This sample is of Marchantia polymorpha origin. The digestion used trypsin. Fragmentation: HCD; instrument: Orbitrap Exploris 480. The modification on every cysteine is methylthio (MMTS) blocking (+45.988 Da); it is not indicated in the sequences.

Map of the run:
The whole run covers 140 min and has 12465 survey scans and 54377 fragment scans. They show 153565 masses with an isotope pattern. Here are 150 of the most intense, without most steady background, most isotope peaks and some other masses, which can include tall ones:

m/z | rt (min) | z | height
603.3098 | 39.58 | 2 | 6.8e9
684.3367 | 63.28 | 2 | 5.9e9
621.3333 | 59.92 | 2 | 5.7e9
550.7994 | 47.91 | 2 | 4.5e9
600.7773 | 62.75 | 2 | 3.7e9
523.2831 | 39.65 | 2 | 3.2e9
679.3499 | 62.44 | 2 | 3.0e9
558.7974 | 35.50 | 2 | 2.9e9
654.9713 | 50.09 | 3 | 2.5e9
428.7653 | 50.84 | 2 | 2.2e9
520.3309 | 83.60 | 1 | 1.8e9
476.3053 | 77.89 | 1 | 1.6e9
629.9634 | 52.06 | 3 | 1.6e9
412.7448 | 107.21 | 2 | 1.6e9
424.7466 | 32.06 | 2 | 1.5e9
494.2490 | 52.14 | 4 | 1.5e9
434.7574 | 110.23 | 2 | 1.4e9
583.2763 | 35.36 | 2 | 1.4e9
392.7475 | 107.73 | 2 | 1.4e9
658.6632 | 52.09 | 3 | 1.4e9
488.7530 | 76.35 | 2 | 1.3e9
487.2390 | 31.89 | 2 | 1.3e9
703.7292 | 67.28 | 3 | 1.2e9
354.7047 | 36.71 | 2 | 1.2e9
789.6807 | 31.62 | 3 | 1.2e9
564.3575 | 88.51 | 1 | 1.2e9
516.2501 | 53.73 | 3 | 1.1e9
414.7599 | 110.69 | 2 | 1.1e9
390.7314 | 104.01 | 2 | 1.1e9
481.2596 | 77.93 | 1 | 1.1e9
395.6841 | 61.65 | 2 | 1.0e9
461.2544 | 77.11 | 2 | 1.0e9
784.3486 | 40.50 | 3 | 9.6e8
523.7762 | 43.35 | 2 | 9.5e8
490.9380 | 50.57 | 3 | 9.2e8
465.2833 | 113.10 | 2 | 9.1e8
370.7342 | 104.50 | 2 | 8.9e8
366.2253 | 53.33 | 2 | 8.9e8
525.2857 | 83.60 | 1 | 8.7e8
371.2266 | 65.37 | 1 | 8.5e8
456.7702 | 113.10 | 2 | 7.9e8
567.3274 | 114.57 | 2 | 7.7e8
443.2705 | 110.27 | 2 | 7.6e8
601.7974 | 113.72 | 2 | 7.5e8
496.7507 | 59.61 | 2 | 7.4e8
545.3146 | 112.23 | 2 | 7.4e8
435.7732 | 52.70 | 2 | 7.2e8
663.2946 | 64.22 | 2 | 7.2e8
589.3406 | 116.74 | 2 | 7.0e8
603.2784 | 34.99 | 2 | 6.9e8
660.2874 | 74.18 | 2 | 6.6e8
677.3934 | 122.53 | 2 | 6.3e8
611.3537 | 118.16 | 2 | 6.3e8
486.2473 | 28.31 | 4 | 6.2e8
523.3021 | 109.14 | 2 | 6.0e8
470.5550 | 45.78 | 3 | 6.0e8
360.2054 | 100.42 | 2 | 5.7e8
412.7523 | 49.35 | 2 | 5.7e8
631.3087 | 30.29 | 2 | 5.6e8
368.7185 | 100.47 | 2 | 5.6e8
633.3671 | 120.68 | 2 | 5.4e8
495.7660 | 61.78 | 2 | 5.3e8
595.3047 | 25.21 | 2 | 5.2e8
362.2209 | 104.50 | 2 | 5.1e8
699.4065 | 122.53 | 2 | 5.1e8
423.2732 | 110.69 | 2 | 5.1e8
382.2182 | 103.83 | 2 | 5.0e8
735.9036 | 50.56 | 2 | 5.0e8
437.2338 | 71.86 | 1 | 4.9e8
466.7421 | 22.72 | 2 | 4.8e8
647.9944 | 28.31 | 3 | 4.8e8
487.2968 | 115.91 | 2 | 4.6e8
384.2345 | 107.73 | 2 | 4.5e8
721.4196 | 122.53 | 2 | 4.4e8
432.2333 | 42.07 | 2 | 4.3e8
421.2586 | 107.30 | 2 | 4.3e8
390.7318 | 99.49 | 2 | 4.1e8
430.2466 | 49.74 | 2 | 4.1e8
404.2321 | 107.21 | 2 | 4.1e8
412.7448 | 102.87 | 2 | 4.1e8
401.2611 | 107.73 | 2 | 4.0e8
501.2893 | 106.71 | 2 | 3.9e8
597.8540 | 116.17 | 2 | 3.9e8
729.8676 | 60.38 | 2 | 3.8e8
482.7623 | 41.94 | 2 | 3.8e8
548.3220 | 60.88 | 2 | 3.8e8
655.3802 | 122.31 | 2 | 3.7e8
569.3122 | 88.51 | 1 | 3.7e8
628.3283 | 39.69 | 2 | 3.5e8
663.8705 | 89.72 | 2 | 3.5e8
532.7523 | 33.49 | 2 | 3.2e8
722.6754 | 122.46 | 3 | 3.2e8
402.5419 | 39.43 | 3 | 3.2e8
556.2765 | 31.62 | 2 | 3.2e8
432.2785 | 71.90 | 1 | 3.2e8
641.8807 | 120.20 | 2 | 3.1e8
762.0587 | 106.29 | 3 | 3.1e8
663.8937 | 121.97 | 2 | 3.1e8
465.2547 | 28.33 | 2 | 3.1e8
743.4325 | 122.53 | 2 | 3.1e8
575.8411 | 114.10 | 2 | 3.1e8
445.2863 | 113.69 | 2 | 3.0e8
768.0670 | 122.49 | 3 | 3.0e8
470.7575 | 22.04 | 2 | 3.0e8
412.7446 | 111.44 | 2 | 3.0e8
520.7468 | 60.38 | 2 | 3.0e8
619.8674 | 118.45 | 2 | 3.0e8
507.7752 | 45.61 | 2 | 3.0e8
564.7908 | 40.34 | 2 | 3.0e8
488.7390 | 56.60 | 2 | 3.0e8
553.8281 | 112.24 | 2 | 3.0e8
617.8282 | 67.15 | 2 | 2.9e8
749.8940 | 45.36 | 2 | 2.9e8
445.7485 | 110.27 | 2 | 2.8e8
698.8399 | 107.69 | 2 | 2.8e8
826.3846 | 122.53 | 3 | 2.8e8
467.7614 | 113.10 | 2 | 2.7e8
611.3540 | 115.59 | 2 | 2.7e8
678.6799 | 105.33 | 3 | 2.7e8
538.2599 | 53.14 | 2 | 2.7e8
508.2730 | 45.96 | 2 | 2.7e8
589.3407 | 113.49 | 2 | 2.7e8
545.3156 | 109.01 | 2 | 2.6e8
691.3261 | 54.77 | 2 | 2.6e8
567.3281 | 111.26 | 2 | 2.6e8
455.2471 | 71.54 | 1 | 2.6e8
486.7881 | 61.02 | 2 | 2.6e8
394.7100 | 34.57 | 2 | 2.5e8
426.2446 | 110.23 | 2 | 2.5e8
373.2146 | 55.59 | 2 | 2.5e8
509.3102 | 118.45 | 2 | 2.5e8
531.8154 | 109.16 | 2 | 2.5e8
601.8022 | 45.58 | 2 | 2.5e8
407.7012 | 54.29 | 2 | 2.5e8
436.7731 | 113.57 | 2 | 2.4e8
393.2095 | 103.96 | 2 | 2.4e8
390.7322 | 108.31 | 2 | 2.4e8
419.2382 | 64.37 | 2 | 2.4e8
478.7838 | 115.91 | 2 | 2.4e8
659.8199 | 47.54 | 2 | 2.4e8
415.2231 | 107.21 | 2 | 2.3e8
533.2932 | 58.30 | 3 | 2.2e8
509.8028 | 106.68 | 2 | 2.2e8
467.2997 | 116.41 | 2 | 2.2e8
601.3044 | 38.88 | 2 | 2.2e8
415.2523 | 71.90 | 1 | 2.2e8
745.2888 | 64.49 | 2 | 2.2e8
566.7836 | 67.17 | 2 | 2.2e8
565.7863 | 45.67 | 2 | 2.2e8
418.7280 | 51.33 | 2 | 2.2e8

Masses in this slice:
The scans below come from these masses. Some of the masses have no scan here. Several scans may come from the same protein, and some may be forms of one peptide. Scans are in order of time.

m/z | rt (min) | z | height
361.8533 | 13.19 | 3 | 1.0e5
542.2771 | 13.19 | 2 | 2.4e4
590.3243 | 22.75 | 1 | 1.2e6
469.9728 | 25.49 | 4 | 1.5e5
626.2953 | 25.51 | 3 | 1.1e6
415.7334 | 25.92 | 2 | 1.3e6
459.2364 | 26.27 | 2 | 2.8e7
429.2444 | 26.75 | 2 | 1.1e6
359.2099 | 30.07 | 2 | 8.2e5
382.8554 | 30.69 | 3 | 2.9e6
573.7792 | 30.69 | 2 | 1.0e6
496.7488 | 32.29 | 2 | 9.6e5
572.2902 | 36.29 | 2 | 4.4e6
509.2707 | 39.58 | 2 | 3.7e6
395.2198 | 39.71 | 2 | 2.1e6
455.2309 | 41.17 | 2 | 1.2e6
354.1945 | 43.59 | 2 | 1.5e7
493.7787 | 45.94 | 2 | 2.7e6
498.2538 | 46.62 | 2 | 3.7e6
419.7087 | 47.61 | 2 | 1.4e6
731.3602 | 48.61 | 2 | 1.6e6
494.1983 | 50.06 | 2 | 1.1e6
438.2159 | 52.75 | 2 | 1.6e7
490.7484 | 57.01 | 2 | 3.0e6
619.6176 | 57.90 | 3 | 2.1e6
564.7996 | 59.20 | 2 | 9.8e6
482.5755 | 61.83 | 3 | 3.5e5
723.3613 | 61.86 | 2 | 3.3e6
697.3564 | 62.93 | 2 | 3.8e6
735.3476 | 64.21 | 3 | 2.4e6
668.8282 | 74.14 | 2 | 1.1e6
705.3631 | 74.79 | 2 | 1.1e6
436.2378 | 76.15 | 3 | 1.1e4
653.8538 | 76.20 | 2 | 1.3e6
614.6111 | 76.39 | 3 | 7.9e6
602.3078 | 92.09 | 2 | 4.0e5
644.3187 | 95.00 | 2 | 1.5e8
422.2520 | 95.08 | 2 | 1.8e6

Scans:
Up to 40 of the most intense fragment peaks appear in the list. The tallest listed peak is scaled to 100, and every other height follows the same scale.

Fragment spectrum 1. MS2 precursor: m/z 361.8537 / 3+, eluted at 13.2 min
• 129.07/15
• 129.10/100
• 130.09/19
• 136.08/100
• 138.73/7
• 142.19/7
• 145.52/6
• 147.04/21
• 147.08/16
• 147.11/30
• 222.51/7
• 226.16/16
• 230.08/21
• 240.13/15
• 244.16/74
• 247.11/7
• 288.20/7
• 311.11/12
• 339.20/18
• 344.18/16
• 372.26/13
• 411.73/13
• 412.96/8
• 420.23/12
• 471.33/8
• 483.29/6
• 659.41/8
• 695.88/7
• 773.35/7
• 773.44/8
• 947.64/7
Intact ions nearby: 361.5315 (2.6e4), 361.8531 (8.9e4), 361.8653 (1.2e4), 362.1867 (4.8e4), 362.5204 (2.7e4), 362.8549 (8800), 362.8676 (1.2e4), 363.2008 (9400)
Peptide matches: {"YM[Oxidation]NSTVKPK": "secure, 99%"}
From: phosphoribosylformylglycinamidine synthase (AXG93_2015s1190, A0A176W4C9)
Identified fragments: y1-H2O = 129.10; y1-NH3 = 130.09; Imm-Y = 136.08; y1 = 147.11; y2-H2O = 226.16; y2 = 244.16; b2-CH4SO = 247.11; b2 = 311.11; y3 = 372.26; y4 = 471.33; y6 = 659.41; y7 = 773.44

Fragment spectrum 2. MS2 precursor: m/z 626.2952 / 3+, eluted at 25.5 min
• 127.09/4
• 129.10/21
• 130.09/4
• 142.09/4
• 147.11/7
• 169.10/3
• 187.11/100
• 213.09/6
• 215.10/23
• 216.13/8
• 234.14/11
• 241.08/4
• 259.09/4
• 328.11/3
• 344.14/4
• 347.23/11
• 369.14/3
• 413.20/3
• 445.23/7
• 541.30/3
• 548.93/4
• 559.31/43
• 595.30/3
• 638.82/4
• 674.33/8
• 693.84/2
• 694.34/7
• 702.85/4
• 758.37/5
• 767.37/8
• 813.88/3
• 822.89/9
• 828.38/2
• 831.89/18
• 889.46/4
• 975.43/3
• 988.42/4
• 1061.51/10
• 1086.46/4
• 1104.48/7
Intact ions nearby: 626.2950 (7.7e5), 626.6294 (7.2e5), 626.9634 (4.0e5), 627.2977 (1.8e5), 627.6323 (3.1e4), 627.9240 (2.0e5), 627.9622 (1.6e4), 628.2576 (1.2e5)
Peptide matches: {"DVEEQSKGDSKDPDLSK": "secure, 99%"}
From: DUF7356 domain-containing protein (AXG93_2018s1540, A0A176WCZ7)
Identified fragments: y1-H2O = 129.10; y1-NH3 = 130.09; y1 = 147.11; a2 = 187.11; DP internal = 213.09; b2 = 215.10; y2-H2O = 216.13; y2 = 234.14; EE-H2O internal = 241.08; EE internal = 259.09; DPD internal = 328.11; b3 = 344.14; y3 = 347.23; PDLS internal = 413.20; y8 2+ = 445.23; y5-H2O = 541.30; y5 = 559.31; y11 2+ = 595.30; y12 2+ = 638.82; y6 = 674.33; y13-H2O 2+ = 693.84; y13-NH3 2+ = 694.34; y13 2+ = 702.85; y14-H2O 2+ = 758.37; y14 2+ = 767.37; y15-H2O 2+ = 822.89; y15 2+ = 831.89; y8 = 889.46; b9 = 988.42; y10 = 1061.51

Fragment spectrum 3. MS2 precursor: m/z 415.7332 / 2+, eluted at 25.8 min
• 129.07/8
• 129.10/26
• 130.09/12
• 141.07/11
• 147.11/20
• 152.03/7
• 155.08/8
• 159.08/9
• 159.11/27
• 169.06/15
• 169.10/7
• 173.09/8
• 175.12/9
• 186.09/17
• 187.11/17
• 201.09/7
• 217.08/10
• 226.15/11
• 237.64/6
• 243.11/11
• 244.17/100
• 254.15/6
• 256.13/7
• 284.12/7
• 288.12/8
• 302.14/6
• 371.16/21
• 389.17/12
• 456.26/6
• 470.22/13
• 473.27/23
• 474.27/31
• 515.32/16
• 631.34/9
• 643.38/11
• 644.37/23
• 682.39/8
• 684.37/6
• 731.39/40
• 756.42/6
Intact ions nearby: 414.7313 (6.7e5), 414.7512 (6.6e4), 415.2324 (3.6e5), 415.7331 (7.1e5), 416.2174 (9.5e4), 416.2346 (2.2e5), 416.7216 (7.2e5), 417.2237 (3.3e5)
Peptide matches: {"VSEATVPK": "secure, 99%"}
From: UBX domain-containing protein (Mp_7g13780, A0AAF6BZA8)
Identified fragments: y1-H2O = 129.10; y1-NH3 = 130.09; y1 = 147.11; AT-H2O internal = 155.08; a2 = 159.11; b2-H2O = 169.10; AT internal = 173.09; b2 = 187.11; EA internal = 201.09; SE internal = 217.08; y2-H2O = 226.15; y2 = 244.17; EAT-H2O internal = 284.12; SEA internal = 288.12; EAT internal = 302.14; SEAT internal = 389.17; b5-H2O = 470.22; y5 = 515.32; y7 = 731.39

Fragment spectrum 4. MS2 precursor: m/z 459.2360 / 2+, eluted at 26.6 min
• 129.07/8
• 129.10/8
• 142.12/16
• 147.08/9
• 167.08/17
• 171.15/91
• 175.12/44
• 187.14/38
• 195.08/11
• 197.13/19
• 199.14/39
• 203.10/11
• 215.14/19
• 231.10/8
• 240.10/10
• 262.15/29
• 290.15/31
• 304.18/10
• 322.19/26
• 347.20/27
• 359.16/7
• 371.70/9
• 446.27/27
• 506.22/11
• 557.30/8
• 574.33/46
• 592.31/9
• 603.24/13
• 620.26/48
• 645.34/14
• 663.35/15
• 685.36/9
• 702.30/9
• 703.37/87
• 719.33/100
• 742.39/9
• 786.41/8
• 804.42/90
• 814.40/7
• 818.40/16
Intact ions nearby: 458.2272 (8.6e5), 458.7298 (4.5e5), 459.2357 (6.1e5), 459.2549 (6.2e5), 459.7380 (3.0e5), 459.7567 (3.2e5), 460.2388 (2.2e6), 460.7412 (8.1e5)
Peptide matches: {"VVVNTDDR": "secure, 99%"}
From: Sedoheptulose-1,7-bisphosphatase, chloroplastic (AXG93_868s1570, A0A176VK27)
Identified fragments: a2 = 171.15; y1 = 175.12; b2 = 199.14; y2 = 290.15; y4 = 506.22; y5-NH3 = 603.24; y5 = 620.26; y6-NH3 = 702.30; y6 = 719.33; y7 = 818.40
Likely co-fragmented peptide: ITEQVATR/2 at m/z 459.25, with b2 = 215.14; y3 = 347.20; y4 = 446.27; y5 = 574.33; y6 = 703.37; y7 = 804.42

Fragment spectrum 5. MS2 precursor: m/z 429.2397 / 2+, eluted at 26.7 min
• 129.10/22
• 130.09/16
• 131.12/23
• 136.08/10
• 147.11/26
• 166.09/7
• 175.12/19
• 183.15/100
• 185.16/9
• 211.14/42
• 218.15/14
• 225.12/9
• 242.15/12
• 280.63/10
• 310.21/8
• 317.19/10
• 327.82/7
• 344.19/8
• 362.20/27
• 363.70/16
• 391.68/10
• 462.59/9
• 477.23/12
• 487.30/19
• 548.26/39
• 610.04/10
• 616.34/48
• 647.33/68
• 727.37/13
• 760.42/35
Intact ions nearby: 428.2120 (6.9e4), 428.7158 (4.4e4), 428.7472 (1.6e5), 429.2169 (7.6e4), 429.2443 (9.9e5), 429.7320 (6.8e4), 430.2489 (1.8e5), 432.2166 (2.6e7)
Peptide matches: {"PLVADGSAK": "secure, 99%"}
From: ATP-grasp domain-containing protein (AXG93_1655s1050, A0A176W184)
Identified fragments: y1-H2O = 129.10; y1-NH3 = 130.09; y1 = 147.11; a2 = 183.15; b2 = 211.14; y2 = 218.15; b3 = 310.21; y4-H2O = 344.19; y4 = 362.20; y5 = 477.23; y6 = 548.26; y7 = 647.33; y8 = 760.42

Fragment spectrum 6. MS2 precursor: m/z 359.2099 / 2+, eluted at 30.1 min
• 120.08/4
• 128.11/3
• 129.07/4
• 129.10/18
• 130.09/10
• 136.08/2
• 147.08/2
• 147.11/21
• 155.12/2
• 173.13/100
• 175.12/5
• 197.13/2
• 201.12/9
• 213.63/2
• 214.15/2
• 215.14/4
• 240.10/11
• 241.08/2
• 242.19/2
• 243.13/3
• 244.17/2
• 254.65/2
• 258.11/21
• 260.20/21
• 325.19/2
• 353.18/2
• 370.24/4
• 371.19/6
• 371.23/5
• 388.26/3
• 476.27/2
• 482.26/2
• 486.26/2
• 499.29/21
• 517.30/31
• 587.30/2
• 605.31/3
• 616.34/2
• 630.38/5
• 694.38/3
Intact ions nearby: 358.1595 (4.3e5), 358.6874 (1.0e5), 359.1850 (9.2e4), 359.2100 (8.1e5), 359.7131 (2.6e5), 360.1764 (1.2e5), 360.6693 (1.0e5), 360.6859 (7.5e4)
Peptide matches: {"SLEGAIK": "probable, 85%", "anything else": "outside chance, 15%"}
From: Minichromosome loss protein Mcl1 middle region domain-containing protein (Mp_4g09220, A0AAF6B808)
Identified fragments: GA internal = 129.07; y1-H2O = 129.10; y1-NH3 = 130.09; y1 = 147.11; a2 = 173.13; b2 = 201.12; LE-CO internal = 215.14; EGA-H2O internal = 240.10; y2-H2O = 242.19; LE internal = 243.13; EGA internal = 258.11; y2 = 260.20; y4-H2O = 370.24; LEGA internal = 371.19; y4-NH3 = 371.23; y4 = 388.26; y5-H2O = 499.29; y5 = 517.30; y6 = 630.38

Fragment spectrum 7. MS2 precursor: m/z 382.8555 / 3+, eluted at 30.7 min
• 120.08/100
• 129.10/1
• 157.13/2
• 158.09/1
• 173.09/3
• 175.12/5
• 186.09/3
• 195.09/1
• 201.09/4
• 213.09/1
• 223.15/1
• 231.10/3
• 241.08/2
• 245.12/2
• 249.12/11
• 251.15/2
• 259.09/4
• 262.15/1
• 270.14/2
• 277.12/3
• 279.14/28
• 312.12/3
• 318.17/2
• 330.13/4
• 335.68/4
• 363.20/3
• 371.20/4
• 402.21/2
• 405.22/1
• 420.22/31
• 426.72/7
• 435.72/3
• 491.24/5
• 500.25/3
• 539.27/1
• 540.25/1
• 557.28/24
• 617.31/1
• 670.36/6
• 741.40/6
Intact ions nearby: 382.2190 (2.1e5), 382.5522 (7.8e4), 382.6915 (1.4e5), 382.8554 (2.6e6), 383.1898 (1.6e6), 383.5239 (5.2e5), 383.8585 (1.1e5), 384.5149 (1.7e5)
Peptide matches: {"FEEALHGTSR": "secure, 99%"}
From: Sedoheptulose-1,7-bisphosphatase, chloroplastic (AXG93_868s1570, A0A176VK27)
Identified fragments: Imm-F = 120.08; y1-NH3 = 158.09; EA-CO internal = 173.09; y1 = 175.12; HG internal = 195.09; EA internal = 201.09; LH-CO internal = 223.15; EE-CO internal = 231.10; EE-H2O internal = 241.08; y2-NH3 = 245.12; a2 = 249.12; LH internal = 251.15; EE internal = 259.09; y2 = 262.15; y5-H2O 2+ = 270.14; b2 = 277.12; y5 2+ = 279.14; EEA-H2O internal = 312.12; EEA internal = 330.13; y6 2+ = 335.68; y3 = 363.20; y7 2+ = 371.20; y4-H2O = 402.21; y4 = 420.22; y8-H2O 2+ = 426.72; y8 2+ = 435.72; y9-H2O 2+ = 491.24; y9 2+ = 500.25; y5-H2O = 539.27; y5-NH3 = 540.25; y5 = 557.28; y6 = 670.36; y7 = 741.40

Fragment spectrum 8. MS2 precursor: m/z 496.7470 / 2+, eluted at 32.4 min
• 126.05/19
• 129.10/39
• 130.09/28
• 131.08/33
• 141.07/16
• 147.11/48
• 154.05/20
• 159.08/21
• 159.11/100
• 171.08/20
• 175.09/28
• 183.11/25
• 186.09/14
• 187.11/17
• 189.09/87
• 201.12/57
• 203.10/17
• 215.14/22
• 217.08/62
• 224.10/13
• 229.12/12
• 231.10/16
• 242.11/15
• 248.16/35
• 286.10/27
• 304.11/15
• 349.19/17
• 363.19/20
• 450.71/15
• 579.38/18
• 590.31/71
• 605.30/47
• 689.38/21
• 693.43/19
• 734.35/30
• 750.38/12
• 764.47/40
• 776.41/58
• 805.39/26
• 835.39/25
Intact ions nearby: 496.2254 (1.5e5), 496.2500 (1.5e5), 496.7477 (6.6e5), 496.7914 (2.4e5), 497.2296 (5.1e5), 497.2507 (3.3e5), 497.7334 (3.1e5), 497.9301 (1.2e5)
Peptide matches: {"SESVGGIDTK": "secure, 98%"}
From: phosphoribosylformylglycinamidine synthase (AXG93_2015s1190, A0A176W4C9)
Identified fragments: y1-H2O = 129.10; y1-NH3 = 130.09; y1 = 147.11; a2 = 189.09; b2 = 217.08; y2 = 248.16; b3-H2O = 286.10; b3 = 304.11; y3 = 363.19; y6 = 590.31; y7 = 689.38; y8 = 776.41

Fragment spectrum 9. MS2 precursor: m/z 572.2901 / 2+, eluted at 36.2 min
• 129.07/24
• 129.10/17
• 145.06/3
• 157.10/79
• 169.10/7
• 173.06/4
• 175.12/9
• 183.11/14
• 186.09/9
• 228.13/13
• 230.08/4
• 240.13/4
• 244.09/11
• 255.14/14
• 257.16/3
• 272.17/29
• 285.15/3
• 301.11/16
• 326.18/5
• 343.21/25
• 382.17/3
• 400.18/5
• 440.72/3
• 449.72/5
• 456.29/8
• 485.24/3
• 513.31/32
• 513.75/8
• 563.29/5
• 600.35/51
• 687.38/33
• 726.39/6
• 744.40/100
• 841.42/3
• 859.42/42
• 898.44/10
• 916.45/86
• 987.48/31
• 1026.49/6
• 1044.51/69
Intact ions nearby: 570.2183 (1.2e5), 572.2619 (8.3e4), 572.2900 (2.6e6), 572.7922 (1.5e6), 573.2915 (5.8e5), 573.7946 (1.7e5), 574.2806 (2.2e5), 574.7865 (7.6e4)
Peptide matches: {"VGAGDGSSGLAPR": "secure, 99%"}
From: Major facilitator superfamily (MFS) profile domain-containing protein (Mp_4g02230, A0AAF6B5G1)
Identified fragments: GA internal = 129.07; a2 = 129.10; GS internal = 145.06; b2 = 157.10; AP internal = 169.10; GD internal = 173.06; y1 = 175.12; GAG internal = 186.09; b3 = 228.13; GDG internal = 230.08; AGD internal = 244.09; y2-NH3 = 255.14; a4 = 257.16; y2 = 272.17; b4 = 285.15; GAGD internal = 301.11; y3-NH3 = 326.18; y3 = 343.21; b5-H2O = 382.17; b5 = 400.18; y10-H2O 2+ = 449.72; y4 = 456.29; y11-H2O 2+ = 485.24; y5 = 513.31; y12-H2O 2+ = 513.75; p-H2O 2+ = 563.29; y6 = 600.35; y7 = 687.38; y8-H2O = 726.39; y8 = 744.40; y9-H2O = 841.42; y9 = 859.42; y10-H2O = 898.44; y10 = 916.45; y11 = 987.48; y12-H2O = 1026.49; y12 = 1044.51

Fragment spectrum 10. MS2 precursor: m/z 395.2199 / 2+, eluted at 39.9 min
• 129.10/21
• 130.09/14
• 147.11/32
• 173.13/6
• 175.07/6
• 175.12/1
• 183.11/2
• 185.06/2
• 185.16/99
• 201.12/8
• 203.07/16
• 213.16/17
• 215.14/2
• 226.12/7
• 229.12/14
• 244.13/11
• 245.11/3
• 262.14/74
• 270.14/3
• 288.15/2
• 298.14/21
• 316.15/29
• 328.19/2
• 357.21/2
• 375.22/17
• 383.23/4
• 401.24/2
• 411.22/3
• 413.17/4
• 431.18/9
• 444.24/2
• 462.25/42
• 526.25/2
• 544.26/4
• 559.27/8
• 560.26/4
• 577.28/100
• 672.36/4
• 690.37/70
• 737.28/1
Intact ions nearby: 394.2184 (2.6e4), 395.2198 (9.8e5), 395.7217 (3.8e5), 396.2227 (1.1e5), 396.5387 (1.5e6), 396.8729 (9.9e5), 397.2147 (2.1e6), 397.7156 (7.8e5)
Peptide matches: {"VLDSLDK": "secure, 99%"}
From: Major facilitator superfamily (MFS) profile domain-containing protein (Mp_4g02230, A0AAF6B5G1)
Identified fragments: y1-H2O = 129.10; y1-NH3 = 130.09; y1 = 147.11; SL-CO internal = 173.13; DS-CO internal = 175.07; SL-H2O internal = 183.11; DS-H2O internal = 185.06; a2 = 185.16; SL internal = 201.12; DS internal = 203.07; b2 = 213.16; LD internal = 229.12; y2-H2O = 244.13; y2-NH3 = 245.11; y2 = 262.14; LDS-H2O internal = 298.14; LDS internal = 316.15; b3 = 328.19; y3-H2O = 357.21; y3 = 375.22; DSLD internal = 431.18; y4-H2O = 444.24; y4 = 462.25; y5-H2O = 559.27; y5-NH3 = 560.26; y5 = 577.28; y6-H2O = 672.36; y6 = 690.37

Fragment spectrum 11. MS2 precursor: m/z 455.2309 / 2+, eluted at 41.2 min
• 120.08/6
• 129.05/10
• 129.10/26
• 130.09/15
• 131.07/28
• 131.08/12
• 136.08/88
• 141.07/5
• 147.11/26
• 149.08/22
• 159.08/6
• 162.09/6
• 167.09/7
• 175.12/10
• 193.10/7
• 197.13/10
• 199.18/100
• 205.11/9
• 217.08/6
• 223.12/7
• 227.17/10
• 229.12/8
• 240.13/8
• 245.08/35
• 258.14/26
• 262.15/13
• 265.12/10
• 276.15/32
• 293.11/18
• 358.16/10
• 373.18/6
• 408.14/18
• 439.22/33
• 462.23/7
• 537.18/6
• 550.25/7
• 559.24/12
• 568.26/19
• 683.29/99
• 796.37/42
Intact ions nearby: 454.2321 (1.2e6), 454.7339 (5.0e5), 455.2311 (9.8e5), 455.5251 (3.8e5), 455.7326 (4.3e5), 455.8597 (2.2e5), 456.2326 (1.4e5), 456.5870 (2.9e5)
Peptide matches: {"LIDEYEK": "probable, 95%"}
From: Caprin-1 dimerization domain-containing protein (AXG93_3472s1110, A0A176WQA0)
Identified fragments: y1-H2O = 129.10; y1-NH3 = 130.09; Imm-Y = 136.08; y1 = 147.11; a2 = 199.18; DE-CO internal = 217.08; b2 = 227.17; ID internal = 229.12; DE internal = 245.08; y2-H2O = 258.14; EY-CO internal = 265.12; y2 = 276.15; EY internal = 293.11; IDE internal = 358.16; DEY internal = 408.14; y3 = 439.22; DEYE internal = 537.18; y4-H2O = 550.25; y4 = 568.26; y5 = 683.29; y6 = 796.37

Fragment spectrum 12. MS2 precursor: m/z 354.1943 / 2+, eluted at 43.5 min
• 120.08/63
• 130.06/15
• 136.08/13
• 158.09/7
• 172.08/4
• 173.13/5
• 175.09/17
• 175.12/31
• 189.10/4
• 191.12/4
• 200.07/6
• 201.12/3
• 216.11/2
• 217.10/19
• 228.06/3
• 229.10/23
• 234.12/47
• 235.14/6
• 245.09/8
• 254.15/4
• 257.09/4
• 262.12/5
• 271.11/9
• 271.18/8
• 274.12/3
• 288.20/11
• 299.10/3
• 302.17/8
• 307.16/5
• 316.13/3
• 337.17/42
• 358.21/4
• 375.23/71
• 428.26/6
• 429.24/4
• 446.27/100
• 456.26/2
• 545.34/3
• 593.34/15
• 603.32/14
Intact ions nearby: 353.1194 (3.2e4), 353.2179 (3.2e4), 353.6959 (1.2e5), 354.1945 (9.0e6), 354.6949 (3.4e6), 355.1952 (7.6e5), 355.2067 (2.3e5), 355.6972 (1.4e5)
Peptide matches: {"GGFASIR": "secure, 99%"}
From: NADH:ubiquinone oxidoreductase intermediate-associated protein 30 domain-containing protein (AXG93_3658s1030, A0A176VM39)
Identified fragments: Imm-F = 120.08; y1-NH3 = 158.09; SI-CO internal = 173.13; y1 = 175.12; SI internal = 201.12; a3 = 234.12; b3 = 262.12; y2-NH3 = 271.18; y2 = 288.20; y3-NH3 = 358.21; y3 = 375.23; y4-H2O = 428.26; y4-NH3 = 429.24; y4 = 446.27; y5 = 593.34

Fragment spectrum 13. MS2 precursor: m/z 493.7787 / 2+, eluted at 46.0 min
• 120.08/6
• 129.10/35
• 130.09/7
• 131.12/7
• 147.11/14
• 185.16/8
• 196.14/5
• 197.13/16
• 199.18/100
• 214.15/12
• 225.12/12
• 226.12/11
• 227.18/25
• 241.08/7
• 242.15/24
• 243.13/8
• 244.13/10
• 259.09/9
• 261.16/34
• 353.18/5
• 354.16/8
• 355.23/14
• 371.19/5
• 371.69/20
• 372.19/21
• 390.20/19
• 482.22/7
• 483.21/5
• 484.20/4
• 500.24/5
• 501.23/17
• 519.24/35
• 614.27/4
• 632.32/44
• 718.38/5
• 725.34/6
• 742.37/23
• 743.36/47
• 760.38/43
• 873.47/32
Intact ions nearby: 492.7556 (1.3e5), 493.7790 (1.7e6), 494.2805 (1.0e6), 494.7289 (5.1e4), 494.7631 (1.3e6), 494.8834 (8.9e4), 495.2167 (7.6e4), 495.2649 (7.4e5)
Peptide matches: {"ILQIEENK": "secure, 99%"}
From: Caprin-1 dimerization domain-containing protein (AXG93_3472s1110, A0A176WQA0)
Identified fragments: y1-H2O = 129.10; y1-NH3 = 130.09; y1 = 147.11; a2 = 199.18; LQ-CO internal = 214.15; IE-H2O internal = 225.12; b2 = 227.18; EE-H2O internal = 241.08; LQ internal = 242.15; IE internal = 243.13; y2-NH3 = 244.13; EE internal = 259.09; y2 = 261.16; QIE-H2O internal = 353.18; b3 = 355.23; QIE internal = 371.19; y6-H2O 2+ = 371.69; y3-H2O = 372.19; y3 = 390.20; QIEE internal = 500.24; y4-H2O = 501.23; y4 = 519.24; y5 = 632.32; y6-H2O = 742.37; y6-NH3 = 743.36; y6 = 760.38; y7 = 873.47

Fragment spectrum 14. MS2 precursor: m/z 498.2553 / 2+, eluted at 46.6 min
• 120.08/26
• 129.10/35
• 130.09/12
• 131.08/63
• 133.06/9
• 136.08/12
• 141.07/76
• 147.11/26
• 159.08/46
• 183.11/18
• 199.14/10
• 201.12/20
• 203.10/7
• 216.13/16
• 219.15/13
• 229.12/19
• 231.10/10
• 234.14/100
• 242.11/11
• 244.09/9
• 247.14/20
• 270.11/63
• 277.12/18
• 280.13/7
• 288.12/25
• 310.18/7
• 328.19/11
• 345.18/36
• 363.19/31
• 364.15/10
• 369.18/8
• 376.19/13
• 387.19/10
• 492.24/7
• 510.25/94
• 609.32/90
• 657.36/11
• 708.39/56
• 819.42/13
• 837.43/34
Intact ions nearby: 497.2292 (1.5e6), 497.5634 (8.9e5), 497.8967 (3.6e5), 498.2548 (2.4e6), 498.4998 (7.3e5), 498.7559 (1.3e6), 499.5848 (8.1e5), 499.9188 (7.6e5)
Peptide matches: {"GTEVVFESK": "secure, 99%"}
From: Ketol-acid reductoisomerase, chloroplastic (Mp_1g12950, A0AAF6APK1)
Identified fragments: Imm-F = 120.08; y1-H2O = 129.10; y1-NH3 = 130.09; a2 = 131.08; b2-H2O = 141.07; y1 = 147.11; b2 = 159.08; VV internal = 199.14; EV-CO internal = 201.12; TE-CO internal = 203.10; y2-H2O = 216.13; VF-CO internal = 219.15; EV internal = 229.12; TE internal = 231.10; y2 = 234.14; VF internal = 247.14; b3-H2O = 270.11; FE internal = 277.12; b3 = 288.12; EVV-H2O internal = 310.18; EVV internal = 328.19; y3-H2O = 345.18; y3 = 363.19; FES internal = 364.15; b4-H2O = 369.18; VFE internal = 376.19; b4 = 387.19; y4-H2O = 492.24; y4 = 510.25; y5 = 609.32; y6 = 708.39; y7-H2O = 819.42; y7 = 837.43

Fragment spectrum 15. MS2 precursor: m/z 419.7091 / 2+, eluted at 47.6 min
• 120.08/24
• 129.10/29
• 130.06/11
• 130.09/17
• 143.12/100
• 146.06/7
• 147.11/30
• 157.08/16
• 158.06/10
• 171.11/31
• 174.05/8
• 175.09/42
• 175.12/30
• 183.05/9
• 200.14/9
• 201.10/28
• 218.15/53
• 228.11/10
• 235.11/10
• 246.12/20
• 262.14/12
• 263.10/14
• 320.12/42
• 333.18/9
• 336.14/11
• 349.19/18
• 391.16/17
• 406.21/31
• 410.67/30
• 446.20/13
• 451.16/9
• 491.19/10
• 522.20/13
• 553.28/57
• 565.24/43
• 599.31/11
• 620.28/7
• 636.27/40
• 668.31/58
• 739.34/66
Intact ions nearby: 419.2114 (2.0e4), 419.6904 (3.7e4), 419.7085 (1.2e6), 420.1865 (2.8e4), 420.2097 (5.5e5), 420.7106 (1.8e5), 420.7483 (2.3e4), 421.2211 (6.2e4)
Peptide matches: {"VADFGMAK": "secure, 99%"}
From: Protein kinase domain-containing protein (Mp_7g09760, A0AAF6BXW0)
Identified fragments: Imm-F = 120.08; y1-H2O = 129.10; y1-NH3 = 130.09; a2 = 143.12; y1 = 147.11; b2 = 171.11; y2-H2O = 200.14; y2 = 218.15; DF-CO internal = 235.11; DF internal = 263.10; DFG internal = 320.12; FGM internal = 336.14; y3 = 349.19; ADFG internal = 391.16; y4 = 406.21; DFGM internal = 451.16; y5 = 553.28; y6 = 668.31; y7 = 739.34

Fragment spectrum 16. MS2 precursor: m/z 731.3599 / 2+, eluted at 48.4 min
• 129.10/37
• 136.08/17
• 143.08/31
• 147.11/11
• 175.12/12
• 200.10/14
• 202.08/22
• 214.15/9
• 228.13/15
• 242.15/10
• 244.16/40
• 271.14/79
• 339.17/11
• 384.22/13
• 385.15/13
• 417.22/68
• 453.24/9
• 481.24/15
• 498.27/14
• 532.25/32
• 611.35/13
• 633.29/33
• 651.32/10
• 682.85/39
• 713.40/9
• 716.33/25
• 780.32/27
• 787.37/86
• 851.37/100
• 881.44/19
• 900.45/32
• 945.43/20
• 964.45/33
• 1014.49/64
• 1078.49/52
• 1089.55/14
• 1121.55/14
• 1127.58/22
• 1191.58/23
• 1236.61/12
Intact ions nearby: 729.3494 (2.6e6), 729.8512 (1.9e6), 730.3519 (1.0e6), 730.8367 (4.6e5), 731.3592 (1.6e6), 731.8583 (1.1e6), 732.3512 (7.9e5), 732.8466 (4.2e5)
Peptide matches: {"AAQLNIAM[Oxidation]TN[Deamidated]GNAR": "secure, 99%"}
From: Ribosomal protein L32e (AXG93_4875s1540, A0A176WNJ9)
Identified fragments: b2 = 143.08; y1 = 175.12; AQ internal = 200.10; QL-CO internal = 214.15; LN internal = 228.13; QL internal = 242.15; b3 = 271.14; b4 = 384.22; y4 = 417.22; b5-NH3 = 481.24; b5 = 498.27; y5 = 532.25; b6 = 611.35; y6 = 633.29; y12-H2O 2+ = 651.32; y7-CH4SO = 716.33; y7 = 780.32; y8-CH4SO = 787.37; y8 = 851.37; y9-CH4SO = 900.45; y9 = 964.45; y10-CH4SO = 1014.49; y10 = 1078.49; y11-CH4SO = 1127.58; y11 = 1191.58

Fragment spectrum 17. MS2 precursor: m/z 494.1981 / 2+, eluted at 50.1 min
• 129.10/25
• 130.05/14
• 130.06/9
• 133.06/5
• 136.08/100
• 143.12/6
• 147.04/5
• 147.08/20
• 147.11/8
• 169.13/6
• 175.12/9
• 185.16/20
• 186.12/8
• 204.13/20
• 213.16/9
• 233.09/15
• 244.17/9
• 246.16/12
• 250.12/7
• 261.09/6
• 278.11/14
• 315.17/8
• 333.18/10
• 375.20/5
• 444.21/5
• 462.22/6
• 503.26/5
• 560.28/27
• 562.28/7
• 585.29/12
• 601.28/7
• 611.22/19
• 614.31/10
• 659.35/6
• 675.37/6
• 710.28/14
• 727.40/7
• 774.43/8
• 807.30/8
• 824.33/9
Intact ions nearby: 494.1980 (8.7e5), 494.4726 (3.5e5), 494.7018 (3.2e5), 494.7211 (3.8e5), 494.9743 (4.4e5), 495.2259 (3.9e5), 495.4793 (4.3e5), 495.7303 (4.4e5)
Peptide matches: {"YNVCEEGK": "secure, 99%"}
From: DUF7356 domain-containing protein (AXG93_2018s1540, A0A176WCZ7)
Identified fragments: y1-H2O = 129.10; Imm-Y = 136.08; y1 = 147.11; y2-H2O = 186.12; y2 = 204.13; a2 = 250.12; b2-NH3 = 261.09; b2 = 278.11; y3-H2O = 315.17; y3 = 333.18; y4-H2O = 444.21; y4 = 462.22; y5 = 611.22; y6 = 710.28; y7-NH3 = 807.30; y7 = 824.33

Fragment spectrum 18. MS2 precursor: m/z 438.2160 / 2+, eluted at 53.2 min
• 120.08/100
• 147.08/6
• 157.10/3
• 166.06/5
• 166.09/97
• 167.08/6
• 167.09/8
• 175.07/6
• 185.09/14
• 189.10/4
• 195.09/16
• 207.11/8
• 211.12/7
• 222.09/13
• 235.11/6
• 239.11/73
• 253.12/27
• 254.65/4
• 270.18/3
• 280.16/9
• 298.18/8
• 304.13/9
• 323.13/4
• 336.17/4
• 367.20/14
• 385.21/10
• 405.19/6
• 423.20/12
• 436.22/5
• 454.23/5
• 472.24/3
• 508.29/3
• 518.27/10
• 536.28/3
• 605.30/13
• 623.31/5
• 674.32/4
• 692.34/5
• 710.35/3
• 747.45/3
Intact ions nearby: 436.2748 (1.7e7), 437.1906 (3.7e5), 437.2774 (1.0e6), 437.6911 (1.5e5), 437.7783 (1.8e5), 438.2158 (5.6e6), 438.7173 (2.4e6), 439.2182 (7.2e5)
Peptide matches: not identified

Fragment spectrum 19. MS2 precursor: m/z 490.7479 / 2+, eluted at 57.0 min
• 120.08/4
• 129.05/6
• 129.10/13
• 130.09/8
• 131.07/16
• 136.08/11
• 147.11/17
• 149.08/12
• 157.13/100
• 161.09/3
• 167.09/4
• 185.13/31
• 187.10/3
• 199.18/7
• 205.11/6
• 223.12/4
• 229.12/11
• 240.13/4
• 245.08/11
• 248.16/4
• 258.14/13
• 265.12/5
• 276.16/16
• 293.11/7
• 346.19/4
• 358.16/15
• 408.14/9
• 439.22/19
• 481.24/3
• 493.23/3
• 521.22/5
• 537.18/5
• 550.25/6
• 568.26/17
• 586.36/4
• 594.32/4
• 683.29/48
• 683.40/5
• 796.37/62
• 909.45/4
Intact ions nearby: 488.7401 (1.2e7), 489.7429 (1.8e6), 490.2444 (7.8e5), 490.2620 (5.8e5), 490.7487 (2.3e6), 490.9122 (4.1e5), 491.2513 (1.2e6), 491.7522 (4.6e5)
Against scan 11, the neutral mass is about 71.03 Da heavier. Recurring here: that scan's y1, y2, y3, y4, y5 and y6.
Peptide matches: {"ALIDEYEK": "secure, 99%"}
From: Caprin-1 dimerization domain-containing protein (AXG93_3472s1110, A0A176WQA0)
Identified fragments: y1-H2O = 129.10; y1-NH3 = 130.09; Imm-Y = 136.08; y1 = 147.11; a2 = 157.13; b2 = 185.13; ID internal = 229.12; DE internal = 245.08; y2-H2O = 258.14; EY-CO internal = 265.12; y2 = 276.16; EY internal = 293.11; IDE internal = 358.16; DEY internal = 408.14; y3 = 439.22; IDEY internal = 521.22; DEYE internal = 537.18; y4-H2O = 550.25; y4 = 568.26; y5 = 683.29; y6 = 796.37; y7 = 909.45

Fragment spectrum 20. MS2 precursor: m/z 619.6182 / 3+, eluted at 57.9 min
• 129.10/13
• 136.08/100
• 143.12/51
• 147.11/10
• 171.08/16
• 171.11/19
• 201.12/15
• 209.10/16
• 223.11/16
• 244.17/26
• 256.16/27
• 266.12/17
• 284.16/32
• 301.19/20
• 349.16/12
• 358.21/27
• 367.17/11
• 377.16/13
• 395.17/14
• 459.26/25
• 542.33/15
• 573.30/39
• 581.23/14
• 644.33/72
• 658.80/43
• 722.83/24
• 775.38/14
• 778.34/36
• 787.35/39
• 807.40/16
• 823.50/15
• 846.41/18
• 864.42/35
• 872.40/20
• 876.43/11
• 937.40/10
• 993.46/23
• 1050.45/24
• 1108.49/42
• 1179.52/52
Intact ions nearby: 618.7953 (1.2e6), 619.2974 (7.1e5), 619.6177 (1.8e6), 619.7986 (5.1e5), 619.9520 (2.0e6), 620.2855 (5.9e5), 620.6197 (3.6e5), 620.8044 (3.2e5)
Peptide matches: {"[Acetyl]-AGLEGAHADEGYANTGGPK": "secure, 99%"}
From: Caprin-1 dimerization domain-containing protein (AXG93_3472s1110, A0A176WQA0)
Identified fragments: y1-H2O = 129.10; Imm-Y = 136.08; GL-CO internal = 143.12; y1 = 147.11; b2 = 171.08; GL internal = 171.11; AH internal = 209.10; y2 = 244.17; a3 = 256.16; GAH internal = 266.12; b3 = 284.16; y3 = 301.19; y4 = 358.21; EGAH internal = 395.17; y5 = 459.26; y6 = 573.30; y7 = 644.33; y13 2+ = 658.80; y15 2+ = 722.83; y16-H2O 2+ = 778.34; y16 2+ = 787.35; y8 = 807.40; y9-H2O = 846.41; y9 = 864.42; y18 2+ = 872.40; y10 = 993.46; b11 = 1050.45; y11 = 1108.49; y12 = 1179.52

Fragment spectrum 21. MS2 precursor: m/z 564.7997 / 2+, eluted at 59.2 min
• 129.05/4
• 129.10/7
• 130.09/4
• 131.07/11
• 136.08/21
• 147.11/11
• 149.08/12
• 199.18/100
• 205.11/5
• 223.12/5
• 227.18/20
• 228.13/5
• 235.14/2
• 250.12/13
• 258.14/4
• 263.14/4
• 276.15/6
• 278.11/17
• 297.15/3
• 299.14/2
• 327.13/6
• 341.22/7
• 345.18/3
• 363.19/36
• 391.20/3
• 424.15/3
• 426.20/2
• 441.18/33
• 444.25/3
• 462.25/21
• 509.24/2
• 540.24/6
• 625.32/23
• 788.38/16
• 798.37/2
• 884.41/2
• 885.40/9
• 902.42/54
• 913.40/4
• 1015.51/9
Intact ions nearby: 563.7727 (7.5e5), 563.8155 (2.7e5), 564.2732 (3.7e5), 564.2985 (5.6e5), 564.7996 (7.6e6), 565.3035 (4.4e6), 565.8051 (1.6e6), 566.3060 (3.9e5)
Peptide matches: {"LINYYVSEK": "secure, 99%"}
From: Sedoheptulose-1,7-bisphosphatase, chloroplastic (AXG93_868s1570, A0A176VK27)
Identified fragments: y1-H2O = 129.10; y1-NH3 = 130.09; Imm-Y = 136.08; y1 = 147.11; a2 = 199.18; y4-NH3 2+ = 223.12; b2 = 227.18; IN internal = 228.13; YV-CO internal = 235.14; NY-CO internal = 250.12; y2-H2O = 258.14; YV internal = 263.14; y2 = 276.15; NY internal = 278.11; YY-CO internal = 299.14; YY internal = 327.13; b3 = 341.22; y3-H2O = 345.18; y3 = 363.19; INY internal = 391.20; YYV internal = 426.20; NYY internal = 441.18; y4-H2O = 444.25; y4 = 462.25; NYYV internal = 540.24; y5 = 625.32; y6 = 788.38; y7-H2O = 884.41; y7-NH3 = 885.40; y7 = 902.42; y8 = 1015.51

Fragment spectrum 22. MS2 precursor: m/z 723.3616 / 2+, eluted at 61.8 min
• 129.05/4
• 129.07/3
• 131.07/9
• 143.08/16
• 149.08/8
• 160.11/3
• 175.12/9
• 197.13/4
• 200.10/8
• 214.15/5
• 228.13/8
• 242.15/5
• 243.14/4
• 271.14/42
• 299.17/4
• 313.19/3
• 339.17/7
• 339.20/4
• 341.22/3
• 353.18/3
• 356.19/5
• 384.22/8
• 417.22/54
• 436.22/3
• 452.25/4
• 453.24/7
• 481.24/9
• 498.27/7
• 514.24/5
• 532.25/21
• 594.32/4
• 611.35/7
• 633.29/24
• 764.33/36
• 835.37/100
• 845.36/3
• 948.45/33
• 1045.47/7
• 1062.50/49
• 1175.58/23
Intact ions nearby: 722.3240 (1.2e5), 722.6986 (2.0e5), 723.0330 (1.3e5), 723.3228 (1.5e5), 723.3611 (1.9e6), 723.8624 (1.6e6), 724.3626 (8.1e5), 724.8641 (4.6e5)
Compared with scan 16, this peptide measures about 16.00 Da lighter. Recurring here: that scan's b3, b4, b5, b6, y1, y4, y5 and y6. Moved by the same mass: that scan's y7 to 764.33, y8 to 835.37, y9 to 948.45, y10 to 1062.50, y11 to 1175.58.
Peptide matches: {"AAQLNIAMTN[Deamidated]GNAR": "secure, 99%"}
From: Ribosomal protein L32e (AXG93_4875s1540, A0A176WNJ9)
Identified fragments: b2 = 143.08; y1 = 175.12; AQ internal = 200.10; QL-CO internal = 214.15; LN internal = 228.13; QL internal = 242.15; a3 = 243.14; b3 = 271.14; NIA internal = 299.17; AQL internal = 313.19; LNI internal = 341.22; QLN internal = 356.19; b4 = 384.22; y4 = 417.22; b5-NH3 = 481.24; b5 = 498.27; y5 = 532.25; b6-NH3 = 594.32; b6 = 611.35; y6 = 633.29; y7 = 764.33; y8 = 835.37; y9 = 948.45; y10-NH3 = 1045.47; y10 = 1062.50; y11 = 1175.58

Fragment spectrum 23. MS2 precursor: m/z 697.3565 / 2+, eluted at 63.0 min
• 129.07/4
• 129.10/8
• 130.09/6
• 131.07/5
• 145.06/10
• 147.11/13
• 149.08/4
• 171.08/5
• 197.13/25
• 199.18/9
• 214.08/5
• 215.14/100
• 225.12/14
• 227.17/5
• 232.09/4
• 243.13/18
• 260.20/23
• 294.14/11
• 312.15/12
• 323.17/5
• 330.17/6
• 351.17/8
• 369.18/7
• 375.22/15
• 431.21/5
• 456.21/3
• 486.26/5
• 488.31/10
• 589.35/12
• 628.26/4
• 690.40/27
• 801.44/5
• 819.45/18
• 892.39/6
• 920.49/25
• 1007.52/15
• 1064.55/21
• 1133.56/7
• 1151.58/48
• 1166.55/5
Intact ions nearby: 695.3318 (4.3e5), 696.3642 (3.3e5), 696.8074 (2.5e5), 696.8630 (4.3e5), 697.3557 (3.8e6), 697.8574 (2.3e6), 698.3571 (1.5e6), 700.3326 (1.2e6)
Peptide matches: {"ELSGSTETTLDLK": "secure, 99%"}
From: DUF4057 domain-containing protein (Mp_1g05870, A0AAF6ALY6)
Identified fragments: y1-H2O = 129.10; y1-NH3 = 130.09; SG internal = 145.06; y1 = 147.11; SGS-H2O internal = 214.08; a2 = 215.14; b2-H2O = 225.12; SGS internal = 232.09; b2 = 243.13; y2 = 260.20; b3-H2O = 312.15; b3 = 330.17; b4-H2O = 369.18; y3 = 375.22; TTLD internal = 431.21; b5-H2O = 456.21; y4 = 488.31; y5 = 589.35; y6 = 690.40; y7-H2O = 801.44; y7 = 819.45; y8 = 920.49; y9 = 1007.52; y10 = 1064.55; y11-H2O = 1133.56; y11 = 1151.58

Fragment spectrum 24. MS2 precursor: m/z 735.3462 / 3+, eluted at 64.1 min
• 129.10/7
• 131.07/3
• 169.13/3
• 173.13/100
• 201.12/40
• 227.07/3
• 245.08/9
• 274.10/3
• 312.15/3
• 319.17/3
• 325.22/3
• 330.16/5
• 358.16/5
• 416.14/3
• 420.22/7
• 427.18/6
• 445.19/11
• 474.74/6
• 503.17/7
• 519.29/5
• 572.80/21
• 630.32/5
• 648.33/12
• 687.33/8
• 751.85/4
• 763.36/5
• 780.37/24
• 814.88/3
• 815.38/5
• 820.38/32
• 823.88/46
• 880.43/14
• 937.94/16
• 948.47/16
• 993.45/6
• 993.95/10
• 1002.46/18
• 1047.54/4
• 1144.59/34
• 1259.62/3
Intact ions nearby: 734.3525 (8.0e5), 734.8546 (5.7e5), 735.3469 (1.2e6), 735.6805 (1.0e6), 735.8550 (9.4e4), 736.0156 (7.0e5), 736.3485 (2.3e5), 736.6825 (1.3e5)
Peptide matches: {"SLEDLSGENDPVKGDEVTSGR": "secure, 99%"}
From: Major facilitator superfamily (MFS) profile domain-containing protein (Mp_4g02230, A0AAF6B5G1)
Identified fragments: a2 = 173.13; b2 = 201.12; ED-H2O internal = 227.07; ED internal = 245.08; SGE internal = 274.10; b3-H2O = 312.15; y3 = 319.17; PVK internal = 325.22; b3 = 330.16; LED internal = 358.16; GEND internal = 416.14; y4 = 420.22; b4-H2O = 427.18; b4 = 445.19; y9 2+ = 474.74; y5 = 519.29; y11 2+ = 572.80; y12 2+ = 630.32; y6 = 648.33; y13 2+ = 687.33; y14 2+ = 751.85; y7 = 763.36; y15 2+ = 780.37; y16-H2O 2+ = 814.88; y16-NH3 2+ = 815.38; y8 = 820.38; y16 2+ = 823.88; y17 2+ = 880.43; y18 2+ = 937.94; y9 = 948.47; y19-H2O 2+ = 993.45; y19-NH3 2+ = 993.95; y19 2+ = 1002.46; y10 = 1047.54; y11 = 1144.59; y12 = 1259.62

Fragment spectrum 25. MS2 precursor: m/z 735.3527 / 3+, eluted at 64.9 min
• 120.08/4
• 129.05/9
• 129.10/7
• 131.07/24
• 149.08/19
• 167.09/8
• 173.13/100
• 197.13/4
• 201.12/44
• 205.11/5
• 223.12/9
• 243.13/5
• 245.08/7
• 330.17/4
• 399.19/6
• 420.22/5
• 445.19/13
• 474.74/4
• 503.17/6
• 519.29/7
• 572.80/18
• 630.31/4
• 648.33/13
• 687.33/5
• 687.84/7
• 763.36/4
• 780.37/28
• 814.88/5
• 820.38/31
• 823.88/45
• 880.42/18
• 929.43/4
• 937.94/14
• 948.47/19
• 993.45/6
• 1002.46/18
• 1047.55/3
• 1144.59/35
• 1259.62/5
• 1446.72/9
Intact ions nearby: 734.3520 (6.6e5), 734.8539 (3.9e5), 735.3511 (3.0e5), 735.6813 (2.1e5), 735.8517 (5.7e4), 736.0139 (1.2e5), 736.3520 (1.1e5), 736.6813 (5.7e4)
The same precursor as scan 24. Recurring here: scan 24's y12, y12 2+, y13 2+, y15 2+, y16 2+, y17 2+, y18 2+ and y19 2+.
Peptide matches: {"SLEDLSGENDPVKGDEVTSGR": "probable, 90%"}
From: Major facilitator superfamily (MFS) profile domain-containing protein (Mp_4g02230, A0AAF6B5G1)
Identified fragments: a2 = 173.13; PV internal = 197.13; b2 = 201.12; LE internal = 243.13; ED internal = 245.08; b3 = 330.17; y4 = 420.22; b4 = 445.19; y9 2+ = 474.74; y5 = 519.29; y11 2+ = 572.80; y12 2+ = 630.31; y6 = 648.33; y13 2+ = 687.33; y13 2+ M+1 = 687.84; y7 = 763.36; y15 2+ = 780.37; y16-H2O 2+ = 814.88; y8 = 820.38; y16 2+ = 823.88; y17 2+ = 880.42; y18-NH3 2+ = 929.43; y18 2+ = 937.94; y9 = 948.47; y19-H2O 2+ = 993.45; y19 2+ = 1002.46; y10 = 1047.55; y11 = 1144.59; y12 = 1259.62

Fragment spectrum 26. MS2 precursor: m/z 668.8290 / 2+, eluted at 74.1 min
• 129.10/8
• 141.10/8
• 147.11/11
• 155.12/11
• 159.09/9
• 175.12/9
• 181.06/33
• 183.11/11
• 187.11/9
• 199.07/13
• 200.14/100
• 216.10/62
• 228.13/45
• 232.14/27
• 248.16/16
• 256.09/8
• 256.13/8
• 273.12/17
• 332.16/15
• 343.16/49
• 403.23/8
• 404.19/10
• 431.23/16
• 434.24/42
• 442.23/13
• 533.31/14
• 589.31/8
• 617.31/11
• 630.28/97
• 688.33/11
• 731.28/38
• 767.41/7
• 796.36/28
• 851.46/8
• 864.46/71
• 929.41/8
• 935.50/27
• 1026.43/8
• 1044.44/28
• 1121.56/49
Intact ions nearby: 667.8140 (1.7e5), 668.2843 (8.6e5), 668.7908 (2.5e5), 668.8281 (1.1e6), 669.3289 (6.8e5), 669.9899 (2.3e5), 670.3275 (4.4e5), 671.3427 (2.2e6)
Peptide matches: {"SQGEAPSFVWTK": "secure, 99%"}
From: Caprin-1 dimerization domain-containing protein (AXG93_3472s1110, A0A176WQA0)
Identified fragments: y1-H2O = 129.10; y1 = 147.11; Imm-W = 159.09; b2-NH3 = 199.07; b2 = 216.10; y2 = 248.16; b3-NH3 = 256.09; APS internal = 256.13; b3 = 273.12; PSF internal = 332.16; PSFV internal = 431.23; y3 = 434.24; y4 = 533.31; PSFVW internal = 617.31; y6 = 767.41; y7 = 864.46; y8 = 935.50; y10 = 1121.56

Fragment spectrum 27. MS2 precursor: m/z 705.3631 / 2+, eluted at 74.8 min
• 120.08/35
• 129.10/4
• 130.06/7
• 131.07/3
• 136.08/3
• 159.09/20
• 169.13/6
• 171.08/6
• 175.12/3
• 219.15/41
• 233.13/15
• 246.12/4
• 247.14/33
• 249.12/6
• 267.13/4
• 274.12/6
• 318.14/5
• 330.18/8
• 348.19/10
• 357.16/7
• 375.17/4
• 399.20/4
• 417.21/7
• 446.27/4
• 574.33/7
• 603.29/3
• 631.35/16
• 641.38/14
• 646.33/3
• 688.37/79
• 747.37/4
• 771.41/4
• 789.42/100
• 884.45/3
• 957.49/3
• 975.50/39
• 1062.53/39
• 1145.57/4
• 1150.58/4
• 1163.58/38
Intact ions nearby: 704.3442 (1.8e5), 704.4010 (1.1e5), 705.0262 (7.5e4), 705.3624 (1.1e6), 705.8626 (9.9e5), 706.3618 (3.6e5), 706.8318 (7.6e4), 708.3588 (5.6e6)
Peptide matches: unassigned

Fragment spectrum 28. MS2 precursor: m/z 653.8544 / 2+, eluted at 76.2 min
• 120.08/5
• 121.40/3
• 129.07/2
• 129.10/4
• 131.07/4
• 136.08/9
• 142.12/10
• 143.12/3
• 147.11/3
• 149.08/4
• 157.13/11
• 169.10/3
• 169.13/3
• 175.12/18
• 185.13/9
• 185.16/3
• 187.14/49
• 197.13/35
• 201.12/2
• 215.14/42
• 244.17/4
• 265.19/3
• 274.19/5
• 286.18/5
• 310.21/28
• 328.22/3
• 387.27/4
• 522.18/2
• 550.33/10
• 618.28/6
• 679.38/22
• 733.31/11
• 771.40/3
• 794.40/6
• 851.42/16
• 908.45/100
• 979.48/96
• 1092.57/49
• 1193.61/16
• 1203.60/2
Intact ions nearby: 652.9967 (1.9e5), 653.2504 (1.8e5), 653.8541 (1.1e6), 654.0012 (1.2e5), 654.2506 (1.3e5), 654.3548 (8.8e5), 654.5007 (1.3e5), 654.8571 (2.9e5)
Peptide matches: {"ITLAGGDEYIVR": "secure, 99%"}
From: Ketol-acid reductoisomerase, chloroplastic (Mp_1g12950, A0AAF6APK1)
Identified fragments: AG internal = 129.07; Imm-Y = 136.08; LA-CO internal = 157.13; y1 = 175.12; LA internal = 185.13; a2 = 187.14; b2-H2O = 197.13; b2 = 215.14; y2 = 274.19; TLA internal = 286.18; b3-H2O = 310.21; b3 = 328.22; y3 = 387.27; y4 = 550.33; y5 = 679.38; y6 = 794.40; y7 = 851.42; y8 = 908.45; y9 = 979.48; y10 = 1092.57; y11 = 1193.61

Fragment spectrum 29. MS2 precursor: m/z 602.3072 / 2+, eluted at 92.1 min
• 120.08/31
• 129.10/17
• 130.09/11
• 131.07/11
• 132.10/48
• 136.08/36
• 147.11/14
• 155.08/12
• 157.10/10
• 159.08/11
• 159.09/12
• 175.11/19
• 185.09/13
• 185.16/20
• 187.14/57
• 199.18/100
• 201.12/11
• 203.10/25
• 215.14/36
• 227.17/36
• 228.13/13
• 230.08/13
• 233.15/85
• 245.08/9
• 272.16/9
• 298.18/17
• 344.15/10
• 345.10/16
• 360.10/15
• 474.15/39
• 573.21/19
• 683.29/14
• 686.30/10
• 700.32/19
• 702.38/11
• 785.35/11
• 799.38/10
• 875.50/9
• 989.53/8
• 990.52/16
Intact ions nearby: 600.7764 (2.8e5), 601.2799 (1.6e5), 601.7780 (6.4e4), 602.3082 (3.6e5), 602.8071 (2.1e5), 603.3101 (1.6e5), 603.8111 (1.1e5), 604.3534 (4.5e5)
Peptide matches: unidentified

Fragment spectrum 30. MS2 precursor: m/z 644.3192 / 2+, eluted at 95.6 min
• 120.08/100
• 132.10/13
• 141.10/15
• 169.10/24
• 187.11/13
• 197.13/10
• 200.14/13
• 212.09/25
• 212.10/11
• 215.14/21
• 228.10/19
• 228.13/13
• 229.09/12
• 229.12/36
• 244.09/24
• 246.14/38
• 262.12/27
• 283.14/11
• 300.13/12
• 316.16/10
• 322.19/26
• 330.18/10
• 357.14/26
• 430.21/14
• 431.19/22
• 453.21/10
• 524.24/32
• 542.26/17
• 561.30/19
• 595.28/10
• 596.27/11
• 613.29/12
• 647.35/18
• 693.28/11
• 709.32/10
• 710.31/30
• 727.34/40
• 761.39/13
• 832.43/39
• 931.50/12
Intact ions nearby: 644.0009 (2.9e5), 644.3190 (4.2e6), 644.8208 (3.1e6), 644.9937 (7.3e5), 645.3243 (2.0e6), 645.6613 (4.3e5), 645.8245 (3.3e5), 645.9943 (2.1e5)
Peptide matches: {"[Acetyl]-ANEVANPIDFR": "secure, 99%"}
From: Coiled-coil domain-containing protein 86 (AXG93_1670s1110, A0A176WFT6)
Identified fragments: Imm-F = 120.08; b2 = 228.10; ANP internal = 283.14; y2 = 322.19; b3 = 357.14; y5 = 647.35; y6 = 761.39; y7 = 832.43; y8 = 931.50

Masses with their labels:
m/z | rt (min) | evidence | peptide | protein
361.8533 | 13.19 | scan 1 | YM[Oxidation]NSTVKPK | phosphoribosylformylglycinamidine synthase (A0A176W4C9)
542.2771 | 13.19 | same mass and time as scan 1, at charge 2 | YM[Oxidation]NSTVKPK | phosphoribosylformylglycinamidine synthase (A0A176W4C9)
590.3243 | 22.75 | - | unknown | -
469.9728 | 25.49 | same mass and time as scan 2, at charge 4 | DVEEQSKGDSKDPDLSK | DUF7356 domain-containing protein (A0A176WCZ7)
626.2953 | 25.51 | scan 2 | DVEEQSKGDSKDPDLSK | DUF7356 domain-containing protein (A0A176WCZ7)
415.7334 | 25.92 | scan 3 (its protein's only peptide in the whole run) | VSEATVPK | UBX domain-containing protein (A0AAF6BZA8) (rests on one peptide)
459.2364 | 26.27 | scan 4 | VVVNTDDR | Sedoheptulose-1,7-bisphosphatase, chloroplastic (A0A176VK27)
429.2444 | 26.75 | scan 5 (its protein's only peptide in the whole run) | PLVADGSAK | ATP-grasp domain-containing protein (A0A176W184) (rests on one peptide)
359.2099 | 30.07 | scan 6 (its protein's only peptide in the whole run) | SLEGAIK | Minichromosome loss protein Mcl1 middle region domain-containing protein (A0AAF6B808) (rests on one peptide)
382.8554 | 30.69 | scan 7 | FEEALHGTSR | Sedoheptulose-1,7-bisphosphatase, chloroplastic (A0A176VK27)
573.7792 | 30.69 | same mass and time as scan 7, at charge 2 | FEEALHGTSR | Sedoheptulose-1,7-bisphosphatase, chloroplastic (A0A176VK27)
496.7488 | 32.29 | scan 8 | SESVGGIDTK | phosphoribosylformylglycinamidine synthase (A0A176W4C9)
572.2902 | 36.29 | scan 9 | VGAGDGSSGLAPR | Major facilitator superfamily (MFS) profile domain-containing protein (A0AAF6B5G1)
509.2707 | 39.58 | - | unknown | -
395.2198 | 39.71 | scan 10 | VLDSLDK | Major facilitator superfamily (MFS) profile domain-containing protein (A0AAF6B5G1)
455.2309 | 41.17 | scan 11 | LIDEYEK | Caprin-1 dimerization domain-containing protein (A0A176WQA0)
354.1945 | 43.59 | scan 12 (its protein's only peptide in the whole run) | GGFASIR | NADH:ubiquinone oxidoreductase intermediate-associated protein 30 domain-containing protein (A0A176VM39) (rests on one peptide)
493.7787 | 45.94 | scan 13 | ILQIEENK | Caprin-1 dimerization domain-containing protein (A0A176WQA0)
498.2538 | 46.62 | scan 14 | GTEVVFESK | Ketol-acid reductoisomerase, chloroplastic (A0AAF6APK1)
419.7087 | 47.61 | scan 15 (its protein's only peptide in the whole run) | VADFGMAK | Protein kinase domain-containing protein (A0AAF6BXW0) (rests on one peptide)
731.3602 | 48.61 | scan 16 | AAQLNIAM[Oxidation]TN[Deamidated]GNAR | Ribosomal protein L32e (A0A176WNJ9)
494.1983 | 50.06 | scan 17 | YNVCEEGK | DUF7356 domain-containing protein (A0A176WCZ7)
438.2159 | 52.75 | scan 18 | unknown | -
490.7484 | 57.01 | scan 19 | ALIDEYEK | Caprin-1 dimerization domain-containing protein (A0A176WQA0)
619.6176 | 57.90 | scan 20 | [Acetyl]-AGLEGAHADEGYANTGGPK | Caprin-1 dimerization domain-containing protein (A0A176WQA0)
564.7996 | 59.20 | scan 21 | LINYYVSEK | Sedoheptulose-1,7-bisphosphatase, chloroplastic (A0A176VK27)
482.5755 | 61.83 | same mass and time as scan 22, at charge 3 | AAQLNIAMTN[Deamidated]GNAR | Ribosomal protein L32e (A0A176WNJ9)
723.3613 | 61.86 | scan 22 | AAQLNIAMTN[Deamidated]GNAR | Ribosomal protein L32e (A0A176WNJ9)
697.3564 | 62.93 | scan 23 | ELSGSTETTLDLK | DUF4057 domain-containing protein (A0AAF6ALY6)
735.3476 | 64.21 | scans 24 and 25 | SLEDLSGENDPVKGDEVTSGR | Major facilitator superfamily (MFS) profile domain-containing protein (A0AAF6B5G1)
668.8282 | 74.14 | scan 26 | SQGEAPSFVWTK | Caprin-1 dimerization domain-containing protein (A0A176WQA0)
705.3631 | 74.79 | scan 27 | unknown | -
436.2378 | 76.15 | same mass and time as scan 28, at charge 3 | ITLAGGDEYIVR | Ketol-acid reductoisomerase, chloroplastic (A0AAF6APK1)
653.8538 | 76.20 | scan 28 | ITLAGGDEYIVR | Ketol-acid reductoisomerase, chloroplastic (A0AAF6APK1)
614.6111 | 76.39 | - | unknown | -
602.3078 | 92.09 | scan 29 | unknown | -
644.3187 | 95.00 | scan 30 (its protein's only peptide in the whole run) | [Acetyl]-ANEVANPIDFR | Coiled-coil domain-containing protein 86 (A0A176WFT6) (rests on one peptide)
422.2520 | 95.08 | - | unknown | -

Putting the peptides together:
- Scans 1 and 8: 2 peptides of phosphoribosylformylglycinamidine synthase (AXG93_2015s1190, A0A176W4C9). These scans cover residues 100-109 and 1162-1170 of its 1440 residues.
- Scans 2 and 17: 2 peptides of DUF7356 domain-containing protein (AXG93_2018s1540, A0A176WCZ7). These scans cover residues 220-236 and 328-335 of its 565 residues.
- Scans 4, 7 and 21: 3 peptides of Sedoheptulose-1,7-bisphosphatase, chloroplastic (AXG93_868s1570, A0A176VK27). These scans cover residues 282-290, 357-364 and 378-387 of its 396 residues.
- Scans 9, 10, 24 and 25: 3 peptides of Major facilitator superfamily (MFS) profile domain-containing protein (Mp_4g02230, A0AAF6B5G1). These scans cover residues 6-12 and 511-544 of its 554 residues.
- Scans 11, 13, 19, 20 and 26: 5 peptides of Caprin-1 dimerization domain-containing protein (AXG93_3472s1110, A0A176WQA0). These scans cover residues 2-20, 42-49, 71-78 and 216-227 of its 579 residues.
- Scans 14 and 28: 2 peptides of Ketol-acid reductoisomerase, chloroplastic (Mp_1g12950, A0AAF6APK1). These scans cover residues 84-92 and 99-110 of its 595 residues.